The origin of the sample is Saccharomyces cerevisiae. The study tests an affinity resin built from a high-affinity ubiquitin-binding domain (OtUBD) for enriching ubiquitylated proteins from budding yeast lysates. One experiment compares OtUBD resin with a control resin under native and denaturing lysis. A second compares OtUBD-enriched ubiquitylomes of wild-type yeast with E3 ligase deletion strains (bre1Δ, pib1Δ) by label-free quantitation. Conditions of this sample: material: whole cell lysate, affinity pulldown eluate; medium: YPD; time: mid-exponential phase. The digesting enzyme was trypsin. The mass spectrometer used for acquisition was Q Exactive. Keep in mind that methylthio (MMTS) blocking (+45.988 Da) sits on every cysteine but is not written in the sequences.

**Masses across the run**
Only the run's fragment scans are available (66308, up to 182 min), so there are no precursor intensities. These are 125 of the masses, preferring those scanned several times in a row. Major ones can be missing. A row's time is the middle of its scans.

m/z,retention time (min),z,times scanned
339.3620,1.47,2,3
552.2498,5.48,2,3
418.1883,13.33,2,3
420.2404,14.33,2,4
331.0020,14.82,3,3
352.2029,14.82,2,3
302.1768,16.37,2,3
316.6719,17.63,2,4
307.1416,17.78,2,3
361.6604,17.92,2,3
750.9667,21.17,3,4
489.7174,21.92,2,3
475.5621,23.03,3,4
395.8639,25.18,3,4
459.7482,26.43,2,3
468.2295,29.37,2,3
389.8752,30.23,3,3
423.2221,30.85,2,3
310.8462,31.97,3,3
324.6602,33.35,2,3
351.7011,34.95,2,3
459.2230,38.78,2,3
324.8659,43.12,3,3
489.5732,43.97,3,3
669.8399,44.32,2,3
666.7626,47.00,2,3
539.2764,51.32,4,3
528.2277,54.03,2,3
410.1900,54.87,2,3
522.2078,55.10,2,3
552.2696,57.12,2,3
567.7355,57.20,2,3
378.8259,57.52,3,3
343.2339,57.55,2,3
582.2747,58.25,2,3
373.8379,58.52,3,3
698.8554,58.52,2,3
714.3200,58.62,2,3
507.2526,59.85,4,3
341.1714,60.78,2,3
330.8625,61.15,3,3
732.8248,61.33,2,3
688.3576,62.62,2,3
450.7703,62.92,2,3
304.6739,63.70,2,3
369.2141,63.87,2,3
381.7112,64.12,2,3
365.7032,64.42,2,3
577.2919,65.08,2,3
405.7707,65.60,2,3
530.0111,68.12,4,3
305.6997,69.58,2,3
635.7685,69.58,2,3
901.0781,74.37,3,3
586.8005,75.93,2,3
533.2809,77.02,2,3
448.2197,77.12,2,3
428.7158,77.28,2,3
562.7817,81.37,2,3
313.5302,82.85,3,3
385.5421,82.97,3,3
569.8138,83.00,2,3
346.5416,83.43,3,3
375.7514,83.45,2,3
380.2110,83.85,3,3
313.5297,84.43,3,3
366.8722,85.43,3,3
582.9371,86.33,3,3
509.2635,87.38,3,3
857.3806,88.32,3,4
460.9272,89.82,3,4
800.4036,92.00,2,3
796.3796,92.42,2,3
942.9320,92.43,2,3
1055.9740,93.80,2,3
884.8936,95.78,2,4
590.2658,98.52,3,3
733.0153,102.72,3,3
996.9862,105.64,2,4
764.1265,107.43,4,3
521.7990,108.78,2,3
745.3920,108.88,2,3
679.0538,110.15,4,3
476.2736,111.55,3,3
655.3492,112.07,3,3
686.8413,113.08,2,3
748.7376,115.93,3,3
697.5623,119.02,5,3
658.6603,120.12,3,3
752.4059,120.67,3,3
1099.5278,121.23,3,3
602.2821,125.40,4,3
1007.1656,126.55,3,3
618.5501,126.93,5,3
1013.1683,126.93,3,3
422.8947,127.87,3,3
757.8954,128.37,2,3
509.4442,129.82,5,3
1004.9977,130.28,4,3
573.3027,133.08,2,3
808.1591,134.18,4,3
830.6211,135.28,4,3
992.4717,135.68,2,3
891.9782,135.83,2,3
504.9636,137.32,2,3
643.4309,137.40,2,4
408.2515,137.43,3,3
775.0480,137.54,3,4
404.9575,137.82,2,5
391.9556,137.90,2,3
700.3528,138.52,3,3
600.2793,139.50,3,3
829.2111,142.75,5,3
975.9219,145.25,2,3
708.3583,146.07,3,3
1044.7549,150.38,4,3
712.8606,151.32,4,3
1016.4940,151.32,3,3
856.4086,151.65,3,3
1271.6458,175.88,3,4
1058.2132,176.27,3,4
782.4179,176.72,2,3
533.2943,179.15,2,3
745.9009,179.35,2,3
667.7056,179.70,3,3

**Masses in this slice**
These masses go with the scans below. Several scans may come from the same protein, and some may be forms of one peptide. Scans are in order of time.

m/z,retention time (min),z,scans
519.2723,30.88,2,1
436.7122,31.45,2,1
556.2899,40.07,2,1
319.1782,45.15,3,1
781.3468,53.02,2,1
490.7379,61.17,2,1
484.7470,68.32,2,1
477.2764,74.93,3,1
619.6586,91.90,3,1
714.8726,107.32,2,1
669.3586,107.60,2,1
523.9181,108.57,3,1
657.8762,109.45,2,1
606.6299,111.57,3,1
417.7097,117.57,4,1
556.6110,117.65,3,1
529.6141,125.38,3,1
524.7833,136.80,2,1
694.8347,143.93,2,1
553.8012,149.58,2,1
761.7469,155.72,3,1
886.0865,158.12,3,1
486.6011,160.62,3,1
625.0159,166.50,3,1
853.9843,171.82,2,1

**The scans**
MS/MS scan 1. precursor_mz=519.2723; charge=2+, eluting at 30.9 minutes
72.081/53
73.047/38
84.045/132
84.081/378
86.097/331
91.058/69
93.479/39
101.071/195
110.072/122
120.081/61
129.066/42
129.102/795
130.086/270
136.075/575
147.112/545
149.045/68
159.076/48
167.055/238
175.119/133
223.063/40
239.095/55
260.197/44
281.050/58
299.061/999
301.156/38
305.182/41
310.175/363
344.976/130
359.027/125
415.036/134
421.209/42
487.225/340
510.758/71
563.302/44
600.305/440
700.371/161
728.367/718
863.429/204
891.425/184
Interpretation: NRSEIQYK
Estimated confidence: very likely
Source protein: Midasin (MDN1, Q12019)
Peak identities:
- y1 +K, 147.112
- y2 +Y, 310.175
- b4, 487.225
- b5 +I, 600.305
- b6 +Q, 728.367
- b7 +Y, 891.425
- y1-H2O, 129.102
- y1-NH3, 130.086
- y3-NH3, 421.209
- a6, 700.371
- a7, 863.429
- prec-NH3 2+, 510.758
- E-H2O immonium, 84.045
- K-NH3 immonium, 84.081
- L/I immonium, 86.097
- Q immonium, 101.071
- Y immonium, 136.075

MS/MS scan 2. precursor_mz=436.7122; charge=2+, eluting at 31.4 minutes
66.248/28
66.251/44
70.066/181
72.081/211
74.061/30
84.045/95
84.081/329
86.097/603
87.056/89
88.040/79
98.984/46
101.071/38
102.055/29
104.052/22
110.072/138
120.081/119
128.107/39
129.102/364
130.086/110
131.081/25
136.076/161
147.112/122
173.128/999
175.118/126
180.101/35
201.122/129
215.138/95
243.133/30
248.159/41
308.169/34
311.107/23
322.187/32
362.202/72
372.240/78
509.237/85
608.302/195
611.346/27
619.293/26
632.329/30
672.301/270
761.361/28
Interpretation: SIYM(ox)NTK
Estimated confidence: near certain
Source protein: Midasin (MDN1, Q12019)
Peak identities:
- y1 +K, 147.112
- y2 +T, 248.159
- y3 +N, 362.202
- y4 +M(ox), 509.237
- y5 +Y, 672.301
- b2 +SI, 201.122
- y1-H2O, 129.102
- y1-NH3, 130.086
- y5-CH4SO, 608.302
- a2, 173.128
- int(YM(ox)), 311.107
- T immonium, 74.061
- K-NH3 immonium, 84.081
- L/I immonium, 86.097
- N immonium, 87.056
- M immonium, 104.052
- Y immonium, 136.076

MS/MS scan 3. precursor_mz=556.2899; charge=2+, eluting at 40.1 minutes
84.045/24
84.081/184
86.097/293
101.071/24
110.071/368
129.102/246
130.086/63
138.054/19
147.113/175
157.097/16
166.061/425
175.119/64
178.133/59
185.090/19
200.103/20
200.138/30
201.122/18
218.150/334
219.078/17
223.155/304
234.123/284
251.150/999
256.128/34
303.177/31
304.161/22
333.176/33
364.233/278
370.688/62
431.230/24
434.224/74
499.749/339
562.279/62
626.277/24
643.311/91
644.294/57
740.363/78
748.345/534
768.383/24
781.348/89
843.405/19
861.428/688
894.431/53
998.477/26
Interpretation: IHLGEQTDAK
Estimated confidence: near certain
Source protein: Midasin (MDN1, Q12019)
Peak identities:
- y1 +K, 147.113
- y2 +A, 218.150
- y3 +D, 333.176
- y4 +T, 434.224
- y5 +Q, 562.279
- y7 +GE, 748.345
- y8 +L, 861.428
- y9 2+ +H, 499.749
- b2 +IH, 251.150
- b3 +L, 364.233
- b8, 894.431
- y1-H2O, 129.102
- y1-NH3, 130.086
- y2-H2O, 200.138
- y2-NH3, 201.122
- a2, 223.155
- E-H2O immonium, 84.045
- K-NH3 immonium, 84.081
- L/I immonium, 86.097
- Q immonium, 101.071
- H immonium, 110.071

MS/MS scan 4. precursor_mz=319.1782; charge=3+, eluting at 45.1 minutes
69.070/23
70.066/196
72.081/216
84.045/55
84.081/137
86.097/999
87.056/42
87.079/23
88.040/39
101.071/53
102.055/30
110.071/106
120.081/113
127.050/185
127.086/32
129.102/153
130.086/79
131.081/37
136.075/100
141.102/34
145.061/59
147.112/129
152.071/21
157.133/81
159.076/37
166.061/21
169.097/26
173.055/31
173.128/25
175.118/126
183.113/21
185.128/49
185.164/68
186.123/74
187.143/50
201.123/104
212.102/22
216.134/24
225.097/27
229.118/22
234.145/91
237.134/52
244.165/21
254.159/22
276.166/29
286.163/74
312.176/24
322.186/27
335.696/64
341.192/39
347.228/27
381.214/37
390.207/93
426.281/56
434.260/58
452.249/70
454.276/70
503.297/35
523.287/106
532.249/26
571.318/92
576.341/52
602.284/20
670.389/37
Interpretation: GDIVHSSLK
Estimated confidence: very likely
Source protein: Midasin (MDN1, Q12019)
Peak identities:
- y1 +K, 147.112
- y3 +SL, 347.228
- y4 +S, 434.260
- y5 +H, 571.318
- y5 2+, 286.163
- y6 +V, 670.389
- y6 2+, 335.696
- b2 +GD, 173.055
- y1-H2O, 129.102
- y1-NH3, 130.086
- a2, 145.061
- int(SL-CO), 173.128
- int(SL-H2O), 183.113
- int(SL), 201.123
- int(HS), 225.097
- int(DI), 229.118
- int(VH), 237.134
- V immonium, 72.081
- K-NH3 immonium, 84.081
- L/I immonium, 86.097
- D immonium, 88.040
- H immonium, 110.071

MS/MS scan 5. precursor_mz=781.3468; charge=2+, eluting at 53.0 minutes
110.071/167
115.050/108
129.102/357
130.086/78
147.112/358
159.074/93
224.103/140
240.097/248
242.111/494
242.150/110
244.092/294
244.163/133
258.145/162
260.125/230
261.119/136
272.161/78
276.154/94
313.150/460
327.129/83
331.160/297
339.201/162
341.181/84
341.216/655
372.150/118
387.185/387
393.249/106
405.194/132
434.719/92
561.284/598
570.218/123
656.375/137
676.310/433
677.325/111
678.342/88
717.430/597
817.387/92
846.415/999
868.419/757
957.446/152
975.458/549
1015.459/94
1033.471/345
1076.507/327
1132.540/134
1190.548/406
Interpretation: GGEQNTEGLDGVEEK
Estimated confidence: very likely
Source protein: Midasin (MDN1, Q12019)
Peak identities:
- y1 +K, 147.112
- y2 +E, 276.154
- y3 +E, 405.194
- y5 +GV, 561.284
- y6 +D, 676.310
- y8 +GL, 846.415
- y9 +E, 975.458
- y10 +T, 1076.507
- y11 +N, 1190.548
- b2 +GG, 115.050
- b3 +E, 244.092
- b4 +Q, 372.150
- y1-H2O, 129.102
- y1-NH3, 130.086
- y2-H2O, 258.145
- y3-H2O, 387.185
- y9-H2O, 957.446
- b6-NH3, 570.218

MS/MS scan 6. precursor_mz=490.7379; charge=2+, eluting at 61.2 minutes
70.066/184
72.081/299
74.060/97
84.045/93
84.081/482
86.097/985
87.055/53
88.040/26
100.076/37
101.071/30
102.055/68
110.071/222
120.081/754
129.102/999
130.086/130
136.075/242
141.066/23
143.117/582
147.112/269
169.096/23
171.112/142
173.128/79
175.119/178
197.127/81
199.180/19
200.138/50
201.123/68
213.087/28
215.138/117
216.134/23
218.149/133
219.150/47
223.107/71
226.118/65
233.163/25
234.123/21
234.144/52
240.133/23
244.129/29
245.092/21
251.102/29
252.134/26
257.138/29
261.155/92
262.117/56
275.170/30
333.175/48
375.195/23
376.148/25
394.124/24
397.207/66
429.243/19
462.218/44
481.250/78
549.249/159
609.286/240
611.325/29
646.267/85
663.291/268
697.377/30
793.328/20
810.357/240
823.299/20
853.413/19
Interpretation: GLFNSEDAK
Estimated confidence: near certain
Source protein: Midasin (MDN1, Q12019)
Peak identities:
- y1 +K, 147.112
- y2 +A, 218.149
- y3 +D, 333.175
- y4 +E, 462.218
- y5 +S, 549.249
- y6 +N, 663.291
- y7 +F, 810.357
- b2 +GL, 171.112
- y1-H2O, 129.102
- y1-NH3, 130.086
- y2-H2O, 200.138
- y2-NH3, 201.123
- y6-NH3, 646.267
- y7-NH3, 793.328
- a2, 143.117
- int(FN-CO), 234.123
- int(FN), 262.117
- E-H2O immonium, 84.045
- K-NH3 immonium, 84.081
- L/I immonium, 86.097
- N immonium, 87.055
- D immonium, 88.040
- E immonium, 102.055
- F immonium, 120.081
- y2 M+1, 219.150

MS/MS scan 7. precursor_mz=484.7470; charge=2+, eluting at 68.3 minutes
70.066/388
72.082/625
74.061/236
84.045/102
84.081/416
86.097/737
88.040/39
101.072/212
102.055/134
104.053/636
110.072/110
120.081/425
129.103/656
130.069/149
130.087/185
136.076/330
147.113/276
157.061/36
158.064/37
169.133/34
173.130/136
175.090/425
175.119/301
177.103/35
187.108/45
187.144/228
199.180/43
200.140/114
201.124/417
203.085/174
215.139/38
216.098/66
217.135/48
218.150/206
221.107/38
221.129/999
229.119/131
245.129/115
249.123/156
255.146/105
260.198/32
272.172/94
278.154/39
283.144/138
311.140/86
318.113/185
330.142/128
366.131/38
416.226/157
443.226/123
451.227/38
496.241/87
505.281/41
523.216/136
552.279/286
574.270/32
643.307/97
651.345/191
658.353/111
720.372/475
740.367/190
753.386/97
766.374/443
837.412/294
Interpretation: TFSQNLMK
Estimated confidence: near certain
Source protein: Midasin (MDN1, Q12019)
Peak identities:
- y1 +K, 147.113
- y2 +M, 278.154
- y4 +NL, 505.281
- y6 +SQ, 720.372
- b2 +TF, 249.123
- y1-H2O, 129.103
- y1-NH3, 130.087
- a1, 74.061
- a2, 221.129
- int(SQN), 330.142
- int(SQNL), 443.226
- Q-NH3 immonium, 84.045
- K-NH3 immonium, 84.081
- L/I immonium, 86.097
- Q immonium, 101.072
- M immonium, 104.053
- F immonium, 120.081

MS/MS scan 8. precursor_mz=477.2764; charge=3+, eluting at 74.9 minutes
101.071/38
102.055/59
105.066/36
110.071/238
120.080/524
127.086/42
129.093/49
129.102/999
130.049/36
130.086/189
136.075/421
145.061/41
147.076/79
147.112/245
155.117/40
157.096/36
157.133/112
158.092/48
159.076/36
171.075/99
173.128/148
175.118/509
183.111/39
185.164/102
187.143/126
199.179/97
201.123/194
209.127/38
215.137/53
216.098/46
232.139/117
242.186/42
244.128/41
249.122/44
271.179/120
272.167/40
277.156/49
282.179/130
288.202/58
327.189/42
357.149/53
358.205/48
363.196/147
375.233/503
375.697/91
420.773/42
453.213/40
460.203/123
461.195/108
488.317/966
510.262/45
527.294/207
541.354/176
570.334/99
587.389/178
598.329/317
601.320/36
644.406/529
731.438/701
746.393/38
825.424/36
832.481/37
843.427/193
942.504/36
Interpretation: KLGGGNATSGVISLR
Estimated confidence: near certain
Source protein: Midasin (MDN1, Q12019)
Peak identities:
- y1 +R, 175.118
- y2 +L, 288.202
- y3 +S, 375.233
- y4 +I, 488.317
- y5 +V, 587.389
- y6 +G, 644.406
- y7 +S, 731.438
- y8 +T, 832.481
- b2 +KL, 242.186
- b6, 527.294
- b7 +A, 598.329
- b10 +TSG, 843.427
- b11 +V, 942.504
- y1-NH3, 158.092
- y2-NH3, 271.179
- y3-NH3, 358.205
- b3-NH3, 282.179
- b6-NH3, 510.262
- b10-H2O, 825.424
- a7, 570.334
- int(GV-CO), 129.102
- int(SG), 145.061
- int(GV), 157.096
- int(IS-CO), 173.128
- int(IS-H2O), 183.111
- int(IS), 201.123
- int(SGV), 244.128

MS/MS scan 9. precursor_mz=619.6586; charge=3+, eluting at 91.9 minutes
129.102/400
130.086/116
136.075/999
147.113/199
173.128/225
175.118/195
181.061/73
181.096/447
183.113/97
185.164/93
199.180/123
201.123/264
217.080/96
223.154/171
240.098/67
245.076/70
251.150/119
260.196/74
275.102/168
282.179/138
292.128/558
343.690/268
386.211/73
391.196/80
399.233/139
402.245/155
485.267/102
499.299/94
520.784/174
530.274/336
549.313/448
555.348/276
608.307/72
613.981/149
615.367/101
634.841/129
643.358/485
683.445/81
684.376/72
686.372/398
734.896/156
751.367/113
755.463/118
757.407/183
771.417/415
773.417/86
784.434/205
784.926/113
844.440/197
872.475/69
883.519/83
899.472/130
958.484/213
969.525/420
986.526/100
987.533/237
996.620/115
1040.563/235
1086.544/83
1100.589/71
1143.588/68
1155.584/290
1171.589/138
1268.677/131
Interpretation: RLEMLQQNSAHFLNR
Estimated confidence: near certain
Source protein: Midasin (MDN1, Q12019)
Peak identities:
- y1 +R, 175.118
- y3 +LN, 402.245
- y4 +F, 549.313
- y5 +H, 686.372
- y5 2+, 343.690
- y6 +A, 757.407
- y7 +S, 844.440
- y8 +N, 958.484
- y9 +Q, 1086.544
- b3 +RLE, 399.233
- b4 +M, 530.274
- b5 +L, 643.358
- b6 +Q, 771.417
- b6 2+, 386.211
- b7 +Q, 899.472
- b10 +NSA, 1171.589
- a5, 615.367
- a10, 1143.588
- prec-NH3 3+, 613.981

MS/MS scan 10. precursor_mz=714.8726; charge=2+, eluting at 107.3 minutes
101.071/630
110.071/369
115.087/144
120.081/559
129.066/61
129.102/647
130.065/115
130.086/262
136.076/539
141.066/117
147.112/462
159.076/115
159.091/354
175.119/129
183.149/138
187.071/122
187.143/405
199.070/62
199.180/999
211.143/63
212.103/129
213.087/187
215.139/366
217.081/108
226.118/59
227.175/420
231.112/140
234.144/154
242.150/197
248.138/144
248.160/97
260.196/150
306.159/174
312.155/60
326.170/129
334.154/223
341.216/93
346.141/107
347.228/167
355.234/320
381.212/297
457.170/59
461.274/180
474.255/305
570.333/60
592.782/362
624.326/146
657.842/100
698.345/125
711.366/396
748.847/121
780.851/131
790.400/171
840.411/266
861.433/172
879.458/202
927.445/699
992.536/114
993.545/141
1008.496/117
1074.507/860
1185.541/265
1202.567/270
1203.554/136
Interpretation: LLQFSESYNSIK
Estimated confidence: near certain
Source protein: Midasin (MDN1, Q12019)
Peak identities:
- y1 +K, 147.112
- y2 +I, 260.196
- y3 +S, 347.228
- y4 +N, 461.274
- y6 +SY, 711.366
- y7 +E, 840.411
- y8 +S, 927.445
- y9 +F, 1074.507
- y10 +Q, 1202.567
- b2 +LL, 227.175
- b3 +Q, 355.234
- y1-H2O, 129.102
- y1-NH3, 130.086
- y10-NH3, 1185.541
- y10-H2O 2+, 592.782
- a2, 199.180
- int(SE-H2O), 199.070
- int(SE), 217.081
- int(LQ), 242.150
- Q immonium, 101.071
- F immonium, 120.081
- Y immonium, 136.076

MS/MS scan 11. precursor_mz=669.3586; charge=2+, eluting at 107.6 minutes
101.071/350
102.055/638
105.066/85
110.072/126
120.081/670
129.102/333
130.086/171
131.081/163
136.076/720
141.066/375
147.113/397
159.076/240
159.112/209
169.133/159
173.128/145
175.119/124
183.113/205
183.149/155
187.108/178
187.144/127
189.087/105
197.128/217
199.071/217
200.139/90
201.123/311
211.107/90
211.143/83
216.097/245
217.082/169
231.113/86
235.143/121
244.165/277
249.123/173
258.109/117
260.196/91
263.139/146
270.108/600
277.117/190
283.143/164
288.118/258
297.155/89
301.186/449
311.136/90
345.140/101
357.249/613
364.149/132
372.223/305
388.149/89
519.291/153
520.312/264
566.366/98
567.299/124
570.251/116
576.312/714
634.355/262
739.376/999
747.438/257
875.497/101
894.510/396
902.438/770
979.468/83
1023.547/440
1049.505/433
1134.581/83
Interpretation: VSQEFLNYPIK
Estimated confidence: near certain
Source protein: Midasin (MDN1, Q12019)
Peak identities:
- y1 +K, 147.113
- y2 +I, 260.196
- y3 +P, 357.249
- y4 +Y, 520.312
- y5 +N, 634.355
- y6 +L, 747.438
- y7 +F, 894.510
- y8 +E, 1023.547
- y9 2+ +Q, 576.312
- b2 +VS, 187.108
- y1-H2O, 129.102
- y1-NH3, 130.086
- y9-NH3, 1134.581
- y9-H2O 2+, 567.299
- b3-H2O, 297.155
- a2, 159.112
- int(SQE), 345.140
- Q immonium, 101.071
- E immonium, 102.055
- F immonium, 120.081
- Y immonium, 136.076

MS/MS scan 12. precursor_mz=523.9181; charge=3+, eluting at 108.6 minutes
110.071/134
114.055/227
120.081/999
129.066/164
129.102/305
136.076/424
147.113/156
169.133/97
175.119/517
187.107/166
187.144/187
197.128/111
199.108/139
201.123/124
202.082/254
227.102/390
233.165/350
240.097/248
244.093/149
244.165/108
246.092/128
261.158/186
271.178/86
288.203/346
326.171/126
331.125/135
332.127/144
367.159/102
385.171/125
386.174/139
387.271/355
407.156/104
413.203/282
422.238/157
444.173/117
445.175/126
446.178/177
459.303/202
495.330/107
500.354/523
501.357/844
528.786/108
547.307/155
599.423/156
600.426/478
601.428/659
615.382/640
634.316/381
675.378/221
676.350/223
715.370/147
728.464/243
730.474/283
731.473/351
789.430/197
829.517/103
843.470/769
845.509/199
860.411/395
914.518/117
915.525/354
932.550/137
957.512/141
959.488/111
Interpretation: IFACMNPATDVGKR picked at isotope +1
Estimated confidence: very likely
Source protein: Midasin (MDN1, Q12019)
Peak identities:
- y1 +R, 175.119
- y4 +VGK, 459.303
- y6 +TD, 675.378
- y8 +PA, 843.470
- y8 2+, 422.238
- y9 +N, 957.512
- b2 +IF, 261.158
- a2, 233.165
- int(PATD), 385.171
- F immonium, 120.081

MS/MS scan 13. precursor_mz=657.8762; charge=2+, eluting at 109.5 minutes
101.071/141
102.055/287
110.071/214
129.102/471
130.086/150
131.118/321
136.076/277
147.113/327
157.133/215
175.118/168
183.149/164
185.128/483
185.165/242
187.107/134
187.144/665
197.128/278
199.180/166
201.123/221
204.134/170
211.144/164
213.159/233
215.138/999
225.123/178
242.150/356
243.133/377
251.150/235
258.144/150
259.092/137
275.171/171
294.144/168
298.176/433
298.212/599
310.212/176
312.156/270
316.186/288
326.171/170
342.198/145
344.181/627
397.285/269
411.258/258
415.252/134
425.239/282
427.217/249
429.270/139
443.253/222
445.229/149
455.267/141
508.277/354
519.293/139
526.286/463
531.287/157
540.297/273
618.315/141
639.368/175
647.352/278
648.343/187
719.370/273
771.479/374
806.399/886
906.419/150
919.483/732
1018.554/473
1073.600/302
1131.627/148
Interpretation: IQNSTPIMLIGK
Estimated confidence: very likely
Source protein: Midasin (MDN1, Q12019)
Peak identities:
- y1 +K, 147.113
- y2 +G, 204.134
- y7, 771.479
- y10 +NST, 1073.600
- b2 +IQ, 242.150
- y1-H2O, 129.102
- y1-NH3, 130.086
- y2-NH3, 187.107
- b2-NH3, 225.123
- Q immonium, 101.071

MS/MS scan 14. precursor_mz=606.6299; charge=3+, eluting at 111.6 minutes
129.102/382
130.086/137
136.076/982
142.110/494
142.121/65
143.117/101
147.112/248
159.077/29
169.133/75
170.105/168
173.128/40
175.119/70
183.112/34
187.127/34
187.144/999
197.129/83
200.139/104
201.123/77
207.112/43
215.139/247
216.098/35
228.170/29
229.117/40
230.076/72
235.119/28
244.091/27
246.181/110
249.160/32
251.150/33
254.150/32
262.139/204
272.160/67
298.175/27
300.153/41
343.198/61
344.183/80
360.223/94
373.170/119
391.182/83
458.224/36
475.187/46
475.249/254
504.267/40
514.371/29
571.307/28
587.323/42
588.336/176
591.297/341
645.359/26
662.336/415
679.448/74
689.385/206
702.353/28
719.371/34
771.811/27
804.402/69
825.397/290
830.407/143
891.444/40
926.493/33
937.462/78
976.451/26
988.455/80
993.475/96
Interpretation: VKLDMDQYYASLEDK
Estimated confidence: very likely
Source protein: Midasin (MDN1, Q12019)
Peak identities:
- y1 +K, 147.112
- y2 +D, 262.139
- y3 +E, 391.182
- y4 +L, 504.267
- y5 +S, 591.297
- y6 +A, 662.336
- y7 +Y, 825.397
- y8 +Y, 988.455
- b2 +VK, 228.170
- b5 +LDM, 587.323
- b6 +D, 702.353
- b7 +Q, 830.407
- b8 +Y, 993.475
- y1-H2O, 129.102
- y1-NH3, 130.086
- y3-H2O, 373.170
- b8-NH3, 976.451
- int(ASL-H2O), 254.150
- int(ASL), 272.160
- int(LDMD), 475.187
- Y immonium, 136.076

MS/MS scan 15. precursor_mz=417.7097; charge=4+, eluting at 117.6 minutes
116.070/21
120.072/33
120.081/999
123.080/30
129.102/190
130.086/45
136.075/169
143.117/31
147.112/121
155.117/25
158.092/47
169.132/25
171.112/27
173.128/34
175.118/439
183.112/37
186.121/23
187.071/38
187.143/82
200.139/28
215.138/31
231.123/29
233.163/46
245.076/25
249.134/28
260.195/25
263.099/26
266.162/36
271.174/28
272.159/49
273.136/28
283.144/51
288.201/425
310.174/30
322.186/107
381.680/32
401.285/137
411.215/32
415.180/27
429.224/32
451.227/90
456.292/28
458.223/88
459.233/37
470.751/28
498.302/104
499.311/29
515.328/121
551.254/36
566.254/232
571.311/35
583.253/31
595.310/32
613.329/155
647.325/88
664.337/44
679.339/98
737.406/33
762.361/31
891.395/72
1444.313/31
Interpretation: KHYFADEFDNLIR
Estimated confidence: near certain
Source protein: Midasin (MDN1, Q12019)
Peak identities:
- y1 +R, 175.118
- y2 +I, 288.201
- y3 +L, 401.285
- y4 +N, 515.328
- b2 +KH, 266.162
- b3 +Y, 429.224
- b5 +FA, 647.325
- b6 2+ +D, 381.680
- b7 +E, 891.395
- y1-NH3, 158.092
- y2-NH3, 271.174
- y4-NH3, 498.302
- y5-NH3, 613.329
- b2-NH3, 249.134
- b3-H2O, 411.215
- int(AD), 187.071
- int(DE), 245.076
- int(FD), 263.099
- F immonium, 120.081
- Y immonium, 136.075

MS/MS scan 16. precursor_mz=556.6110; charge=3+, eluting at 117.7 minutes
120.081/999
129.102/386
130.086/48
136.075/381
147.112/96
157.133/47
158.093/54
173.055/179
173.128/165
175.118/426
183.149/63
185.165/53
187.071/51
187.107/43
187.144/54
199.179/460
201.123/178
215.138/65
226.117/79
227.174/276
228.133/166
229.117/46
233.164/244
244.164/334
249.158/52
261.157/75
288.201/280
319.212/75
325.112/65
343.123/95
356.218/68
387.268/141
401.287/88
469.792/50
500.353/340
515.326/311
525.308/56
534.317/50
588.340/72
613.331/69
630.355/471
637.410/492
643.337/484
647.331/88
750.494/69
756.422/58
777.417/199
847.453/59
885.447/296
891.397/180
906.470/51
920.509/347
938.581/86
Same neutral mass as scan 15, at another charge and at about the same time. Recurring here: that scan's b5, b7, y1, y2, y3 and y4.
Interpretation: KHYFADEFDNLIR
Estimated confidence: near certain
Source protein: Midasin (MDN1, Q12019)
Peak identities:
- y1 +R, 175.118
- y2 +I, 288.201
- y3 +L, 401.287
- y4 +N, 515.326
- y5 +D, 630.355
- y6 +F, 777.417
- y7 +E, 906.470
- b5, 647.331
- b7 +DE, 891.397
- y1-NH3, 158.093
- y5-NH3, 613.331
- F immonium, 120.081
- Y immonium, 136.075

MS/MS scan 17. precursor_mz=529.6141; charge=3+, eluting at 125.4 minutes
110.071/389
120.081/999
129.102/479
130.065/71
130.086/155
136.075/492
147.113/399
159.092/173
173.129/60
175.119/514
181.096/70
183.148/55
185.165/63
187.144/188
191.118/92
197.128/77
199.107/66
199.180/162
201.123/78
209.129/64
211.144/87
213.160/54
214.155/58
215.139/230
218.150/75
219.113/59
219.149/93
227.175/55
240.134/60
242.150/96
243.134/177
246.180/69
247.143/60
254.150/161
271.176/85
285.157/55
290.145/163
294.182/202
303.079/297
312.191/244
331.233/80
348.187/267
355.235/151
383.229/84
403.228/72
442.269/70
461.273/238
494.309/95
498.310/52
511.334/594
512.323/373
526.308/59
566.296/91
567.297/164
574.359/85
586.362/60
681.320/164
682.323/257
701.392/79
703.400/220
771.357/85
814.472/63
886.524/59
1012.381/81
Interpretation: LEDGINELELISNK
Estimated confidence: near certain
Source protein: Midasin (MDN1, Q12019)
Peak identities:
- y1 +K, 147.113
- y3 +SN, 348.187
- y4 +I, 461.273
- y5 +L, 574.359
- y6 +E, 703.400
- b2 +LE, 243.134
- b7, 771.357
- y1-H2O, 129.102
- y1-NH3, 130.086
- a2, 215.139

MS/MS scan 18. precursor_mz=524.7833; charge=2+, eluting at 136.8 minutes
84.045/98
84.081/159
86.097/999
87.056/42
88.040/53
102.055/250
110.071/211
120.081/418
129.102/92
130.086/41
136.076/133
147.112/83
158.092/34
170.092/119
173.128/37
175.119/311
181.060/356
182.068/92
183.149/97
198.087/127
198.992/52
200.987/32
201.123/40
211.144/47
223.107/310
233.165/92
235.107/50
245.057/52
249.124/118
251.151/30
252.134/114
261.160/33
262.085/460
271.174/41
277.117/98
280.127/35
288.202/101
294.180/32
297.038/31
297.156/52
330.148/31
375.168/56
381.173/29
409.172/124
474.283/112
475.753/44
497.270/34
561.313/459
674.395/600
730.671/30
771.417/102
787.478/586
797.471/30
Interpretation: NM(ox)LLSWLR
Estimated confidence: near certain
Source protein: Midasin (MDN1, Q12019)
Peak identities:
- y1 +R, 175.119
- y2 +L, 288.202
- y3 +W, 474.283
- y4 +S, 561.313
- y5 +L, 674.395
- y6 +L, 787.478
- b2 +NM(ox), 262.085
- b3 +L, 375.168
- y1-NH3, 158.092
- y2-NH3, 271.174
- b2-CH4SO, 198.087
- b2-NH3, 245.057
- a1, 87.056
- int(LS-CO), 173.128
- int(LS), 201.123
- L/I immonium, 86.097

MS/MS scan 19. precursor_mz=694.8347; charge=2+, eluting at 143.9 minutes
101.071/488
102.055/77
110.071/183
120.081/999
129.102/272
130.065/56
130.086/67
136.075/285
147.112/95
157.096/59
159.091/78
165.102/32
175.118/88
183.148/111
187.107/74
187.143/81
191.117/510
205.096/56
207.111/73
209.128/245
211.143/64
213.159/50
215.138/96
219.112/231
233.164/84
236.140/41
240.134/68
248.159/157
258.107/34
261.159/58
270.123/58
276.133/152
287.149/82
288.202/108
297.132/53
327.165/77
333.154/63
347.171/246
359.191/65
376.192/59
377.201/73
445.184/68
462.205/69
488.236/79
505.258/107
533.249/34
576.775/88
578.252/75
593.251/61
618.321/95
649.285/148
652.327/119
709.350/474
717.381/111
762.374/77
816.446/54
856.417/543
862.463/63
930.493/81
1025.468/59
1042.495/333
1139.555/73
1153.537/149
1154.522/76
Interpretation: AFQWFGFQETK
Estimated confidence: near certain
Source protein: Midasin (MDN1, Q12019)
Peak identities:
- y1 +K, 147.112
- y2 +T, 248.159
- y3 +E, 377.201
- y4 +Q, 505.258
- y5 +F, 652.327
- y6 +G, 709.350
- y7 +F, 856.417
- y8 +W, 1042.495
- b2 +AF, 219.112
- b3 +Q, 347.171
- b4 +W, 533.249
- y1-H2O, 129.102
- y1-NH3, 130.086
- y3-H2O, 359.191
- y4-NH3, 488.236
- y8-NH3, 1025.468
- y9-NH3, 1153.537
- y9-H2O 2+, 576.775
- a2, 191.117
- int(FG), 205.096
- int(QE), 258.107
- int(FQ), 276.133
- int(GFQ), 333.154
- Q immonium, 101.071
- E immonium, 102.055
- F immonium, 120.081
- W immonium, 159.091

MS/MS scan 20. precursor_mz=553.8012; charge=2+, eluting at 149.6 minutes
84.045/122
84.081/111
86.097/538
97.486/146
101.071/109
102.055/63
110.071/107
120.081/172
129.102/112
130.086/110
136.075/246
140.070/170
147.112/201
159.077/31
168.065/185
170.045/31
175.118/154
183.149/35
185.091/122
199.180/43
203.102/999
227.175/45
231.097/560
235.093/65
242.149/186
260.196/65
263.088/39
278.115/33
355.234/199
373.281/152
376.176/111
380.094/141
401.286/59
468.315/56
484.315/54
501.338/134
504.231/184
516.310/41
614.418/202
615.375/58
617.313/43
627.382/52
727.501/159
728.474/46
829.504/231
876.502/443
Interpretation: TECIIQLLK
Estimated confidence: near certain
Source protein: Midasin (MDN1, Q12019)
Peak identities:
- y1 +K, 147.112
- y2 +L, 260.196
- y3 +L, 373.281
- y4 +Q, 501.338
- y5 +I, 614.418
- y6 +I, 727.501
- y7 +C, 876.502
- b2 +TE, 231.097
- b3 +C, 380.094
- y1-H2O, 129.102
- y1-NH3, 130.086
- y4-NH3, 484.315
- a2, 203.102
- int(II-CO), 199.180
- int(II), 227.175
- int(CI-CO), 235.093
- int(IQ), 242.149
- int(CI), 263.088
- int(IIQ), 355.234
- int(IIQL), 468.315
- int(CIIQ), 504.231
- E-H2O immonium, 84.045
- K-NH3 immonium, 84.081
- L/I immonium, 86.097
- Q immonium, 101.071
- E immonium, 102.055

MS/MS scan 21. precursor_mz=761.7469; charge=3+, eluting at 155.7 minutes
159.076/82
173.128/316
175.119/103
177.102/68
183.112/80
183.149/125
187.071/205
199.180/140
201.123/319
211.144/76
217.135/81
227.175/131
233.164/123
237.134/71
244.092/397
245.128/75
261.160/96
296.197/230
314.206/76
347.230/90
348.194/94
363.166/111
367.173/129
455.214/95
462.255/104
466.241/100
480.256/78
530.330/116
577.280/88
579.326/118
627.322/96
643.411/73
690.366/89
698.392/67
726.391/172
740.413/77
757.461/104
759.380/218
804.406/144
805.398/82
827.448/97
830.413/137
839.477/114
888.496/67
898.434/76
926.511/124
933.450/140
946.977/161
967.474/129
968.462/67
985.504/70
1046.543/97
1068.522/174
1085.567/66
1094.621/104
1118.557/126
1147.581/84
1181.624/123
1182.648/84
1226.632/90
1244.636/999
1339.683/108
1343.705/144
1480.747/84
Interpretation: ISLFLTQHVPTLENLDDSIK
Estimated confidence: near certain
Source protein: Midasin (MDN1, Q12019)
Peak identities:
- y3 +SIK, 347.230
- y4 +D, 462.255
- y5 +D, 577.280
- y6 +L, 690.366
- y7 +N, 804.406
- y8 +E, 933.450
- y9 +L, 1046.543
- y10 +T, 1147.581
- y11 +P, 1244.636
- y12 +V, 1343.705
- y13 +H, 1480.747
- y17 2+, 985.504
- y19 2+ +SL, 1085.567
- b2 +IS, 201.123
- b3 +L, 314.206
- b13 2+, 740.413
- y11-H2O, 1226.632
- b2-H2O, 183.112
- b3-H2O, 296.197
- a2, 173.128
- int(TQH), 367.173
- int(TQHV), 466.241
- int(LTQH), 480.256

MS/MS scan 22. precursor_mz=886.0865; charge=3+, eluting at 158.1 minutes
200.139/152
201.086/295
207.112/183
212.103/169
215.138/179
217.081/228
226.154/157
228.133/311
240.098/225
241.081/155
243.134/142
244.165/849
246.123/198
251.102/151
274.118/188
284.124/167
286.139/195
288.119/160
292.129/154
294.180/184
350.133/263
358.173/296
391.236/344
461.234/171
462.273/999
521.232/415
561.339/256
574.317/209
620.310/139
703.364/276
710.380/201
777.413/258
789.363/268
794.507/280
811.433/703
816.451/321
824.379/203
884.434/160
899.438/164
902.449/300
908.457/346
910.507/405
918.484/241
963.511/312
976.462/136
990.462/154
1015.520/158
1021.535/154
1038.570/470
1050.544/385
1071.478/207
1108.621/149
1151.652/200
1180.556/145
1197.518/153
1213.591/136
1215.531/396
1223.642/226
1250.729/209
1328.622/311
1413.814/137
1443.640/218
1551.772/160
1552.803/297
Interpretation: DSLLGHFEGDSGIDYSFLELNEAK
Estimated confidence: very likely
Source protein: Midasin (MDN1, Q12019)
Peak identities:
- y4, 461.234
- y5 +L, 574.317
- y6 +E, 703.364
- y7 +L, 816.451
- y8 +F, 963.511
- y9 +S, 1050.544
- y10 +Y, 1213.591
- b8, 899.438
- b10 +GD, 1071.478
- b12 +SG, 1215.531
- b13 +I, 1328.622
- b14 +D, 1443.640
- y2-H2O, 200.139
- b12-H2O, 1197.518
Probably co-isolated: AESWYQQVIASKDEIMTDVPAFK/3 at m/z 886.10, with b2 201.086, b3 288.119, y2 294.180, y4 462.273, y5 561.339, y7 777.413, y8 908.457, y9 1021.535, y14 1551.772

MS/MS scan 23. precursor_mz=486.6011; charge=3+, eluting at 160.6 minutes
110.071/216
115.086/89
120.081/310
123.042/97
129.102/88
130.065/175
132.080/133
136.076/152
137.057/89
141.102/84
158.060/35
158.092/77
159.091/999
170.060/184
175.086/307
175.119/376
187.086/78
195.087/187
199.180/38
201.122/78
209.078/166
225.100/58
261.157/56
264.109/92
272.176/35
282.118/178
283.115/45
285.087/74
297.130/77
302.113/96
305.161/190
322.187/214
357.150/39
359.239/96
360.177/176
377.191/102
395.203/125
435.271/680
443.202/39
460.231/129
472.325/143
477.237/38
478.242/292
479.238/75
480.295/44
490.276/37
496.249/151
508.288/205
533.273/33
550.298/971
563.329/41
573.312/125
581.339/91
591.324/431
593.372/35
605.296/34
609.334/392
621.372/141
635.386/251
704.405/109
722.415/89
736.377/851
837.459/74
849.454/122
Interpretation: GHSITLLWDIFR
Estimated confidence: near certain
Source protein: Midasin (MDN1, Q12019)
Peak identities:
- y1 +R, 175.119
- y2 +F, 322.187
- y3 +I, 435.271
- y4 +D, 550.298
- y5 +W, 736.377
- y6 +L, 849.454
- b2 +GH, 195.087
- b3 +S, 282.118
- b4 +I, 395.203
- b5 +T, 496.249
- b6 +L, 609.334
- b7 +L, 722.415
- y1-NH3, 158.092
- y2-NH3, 305.161
- y4-NH3, 533.273
- y5-NH3 2+, 360.177
- b3-H2O, 264.109
- b4-H2O, 377.191
- b5-H2O, 478.242
- b6-H2O, 591.324
- b7-H2O, 704.405
- a6, 581.339
- int(SI), 201.122
- int(HS), 225.100
- int(IF), 261.157
- int(WD), 302.113
- H immonium, 110.071
- F immonium, 120.081
- W immonium, 159.091

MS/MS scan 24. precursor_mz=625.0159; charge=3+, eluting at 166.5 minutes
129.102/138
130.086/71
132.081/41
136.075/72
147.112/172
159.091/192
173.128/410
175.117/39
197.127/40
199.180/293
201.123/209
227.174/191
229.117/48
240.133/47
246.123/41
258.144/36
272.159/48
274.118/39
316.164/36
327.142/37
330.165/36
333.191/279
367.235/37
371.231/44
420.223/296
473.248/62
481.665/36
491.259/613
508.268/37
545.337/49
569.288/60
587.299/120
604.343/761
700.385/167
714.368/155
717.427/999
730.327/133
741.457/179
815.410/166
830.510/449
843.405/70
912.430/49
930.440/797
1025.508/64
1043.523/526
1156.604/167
Interpretation: SLEKEIDDIILLASWK
Estimated confidence: near certain
Source protein: Midasin (MDN1, Q12019)
Peak identities:
- y1 +K, 147.112
- y2 +W, 333.191
- y3 +S, 420.223
- y4 +A, 491.259
- y5 +L, 604.343
- y6 +L, 717.427
- y7 +I, 830.510
- b2 +SL, 201.123
- b3 +E, 330.165
- b5 +KE, 587.299
- b6 +I, 700.385
- b7 +D, 815.410
- b8 +D, 930.440
- b9 +I, 1043.523
- b10 +I, 1156.604
- y1-H2O, 129.102
- y1-NH3, 130.086
- y2-NH3, 316.164
- y4-H2O, 473.248
- b5-H2O, 569.288
- b8-H2O, 912.430
- b9-H2O, 1025.508
- a2, 173.128
- int(II-CO), 199.180
- int(II), 227.174
- int(ID), 229.117
- int(EK-H2O), 240.133
- int(SW-CO), 246.123
- int(EK), 258.144
- int(LAS), 272.159
- int(SW), 274.118
- W immonium, 159.091

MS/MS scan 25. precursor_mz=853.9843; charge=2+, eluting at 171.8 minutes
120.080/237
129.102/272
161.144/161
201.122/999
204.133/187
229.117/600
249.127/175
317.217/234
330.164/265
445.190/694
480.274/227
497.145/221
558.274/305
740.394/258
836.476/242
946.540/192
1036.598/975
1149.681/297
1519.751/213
Interpretation: DITDLLSIIDKYIGK
Estimated confidence: near certain
Source protein: Midasin (MDN1, Q12019)
Peak identities:
- y2 +GK, 204.133
- y3 +I, 317.217
- y4 +Y, 480.274
- y7 +IDK, 836.476
- y9 +SI, 1036.598
- y10 +L, 1149.681
- b2 +DI, 229.117
- b3 +T, 330.164
- b4 +D, 445.190
- b5 +L, 558.274
- y1-H2O, 129.102
- a2, 201.122

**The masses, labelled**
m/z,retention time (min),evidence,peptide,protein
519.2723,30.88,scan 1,NRSEIQYK,MDN1
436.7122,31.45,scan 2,SIYM(ox)NTK,MDN1
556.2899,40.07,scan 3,IHLGEQTDAK,MDN1
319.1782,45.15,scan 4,GDIVHSSLK,MDN1
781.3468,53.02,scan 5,GGEQNTEGLDGVEEK,MDN1
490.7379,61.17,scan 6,GLFNSEDAK,MDN1
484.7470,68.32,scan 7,TFSQNLMK,MDN1
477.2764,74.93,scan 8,KLGGGNATSGVISLR,MDN1
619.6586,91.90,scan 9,RLEMLQQNSAHFLNR,MDN1
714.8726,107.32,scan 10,LLQFSESYNSIK,MDN1
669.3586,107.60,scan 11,VSQEFLNYPIK,MDN1
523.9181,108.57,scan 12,IFACMNPATDVGKR picked at isotope +1,MDN1
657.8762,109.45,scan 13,IQNSTPIMLIGK,MDN1
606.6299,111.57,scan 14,VKLDMDQYYASLEDK,MDN1
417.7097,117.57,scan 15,KHYFADEFDNLIR,MDN1
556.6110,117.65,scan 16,KHYFADEFDNLIR,MDN1
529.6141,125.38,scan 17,LEDGINELELISNK,MDN1
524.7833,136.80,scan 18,NM(ox)LLSWLR,MDN1
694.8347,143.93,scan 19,AFQWFGFQETK,MDN1
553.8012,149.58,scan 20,TECIIQLLK,MDN1
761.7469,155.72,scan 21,ISLFLTQHVPTLENLDDSIK,MDN1
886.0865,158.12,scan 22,DSLLGHFEGDSGIDYSFLELNEAK,MDN1
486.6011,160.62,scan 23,GHSITLLWDIFR,MDN1
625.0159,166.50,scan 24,SLEKEIDDIILLASWK,MDN1
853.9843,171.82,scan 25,DITDLLSIIDKYIGK,MDN1

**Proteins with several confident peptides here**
- Scans 1, 2, 3, 4, 5, 6, 7, 8, 9, 10, 11, 12, 13, 14, 15, 16, 17, 18, 19, 20, 21, 22, 23, 24 and 25: 24 peptides of Midasin (MDN1, Q12019). These scans cover residues 206-229, 305-316, 341-350, 493-499, 584-603, 873-886, 907-921, 1319-1333, 1412-1419, 1601-1615, 1670-1678, 2610-2621, 2649-2660, 2688-2701, 2707-2719, 2831-2838, 2932-2939, 3018-3032, 3324-3334, 3388-3396, 3499-3514, 3785-3793, 4371-4385 and 4770-4780 of its 4910 residues.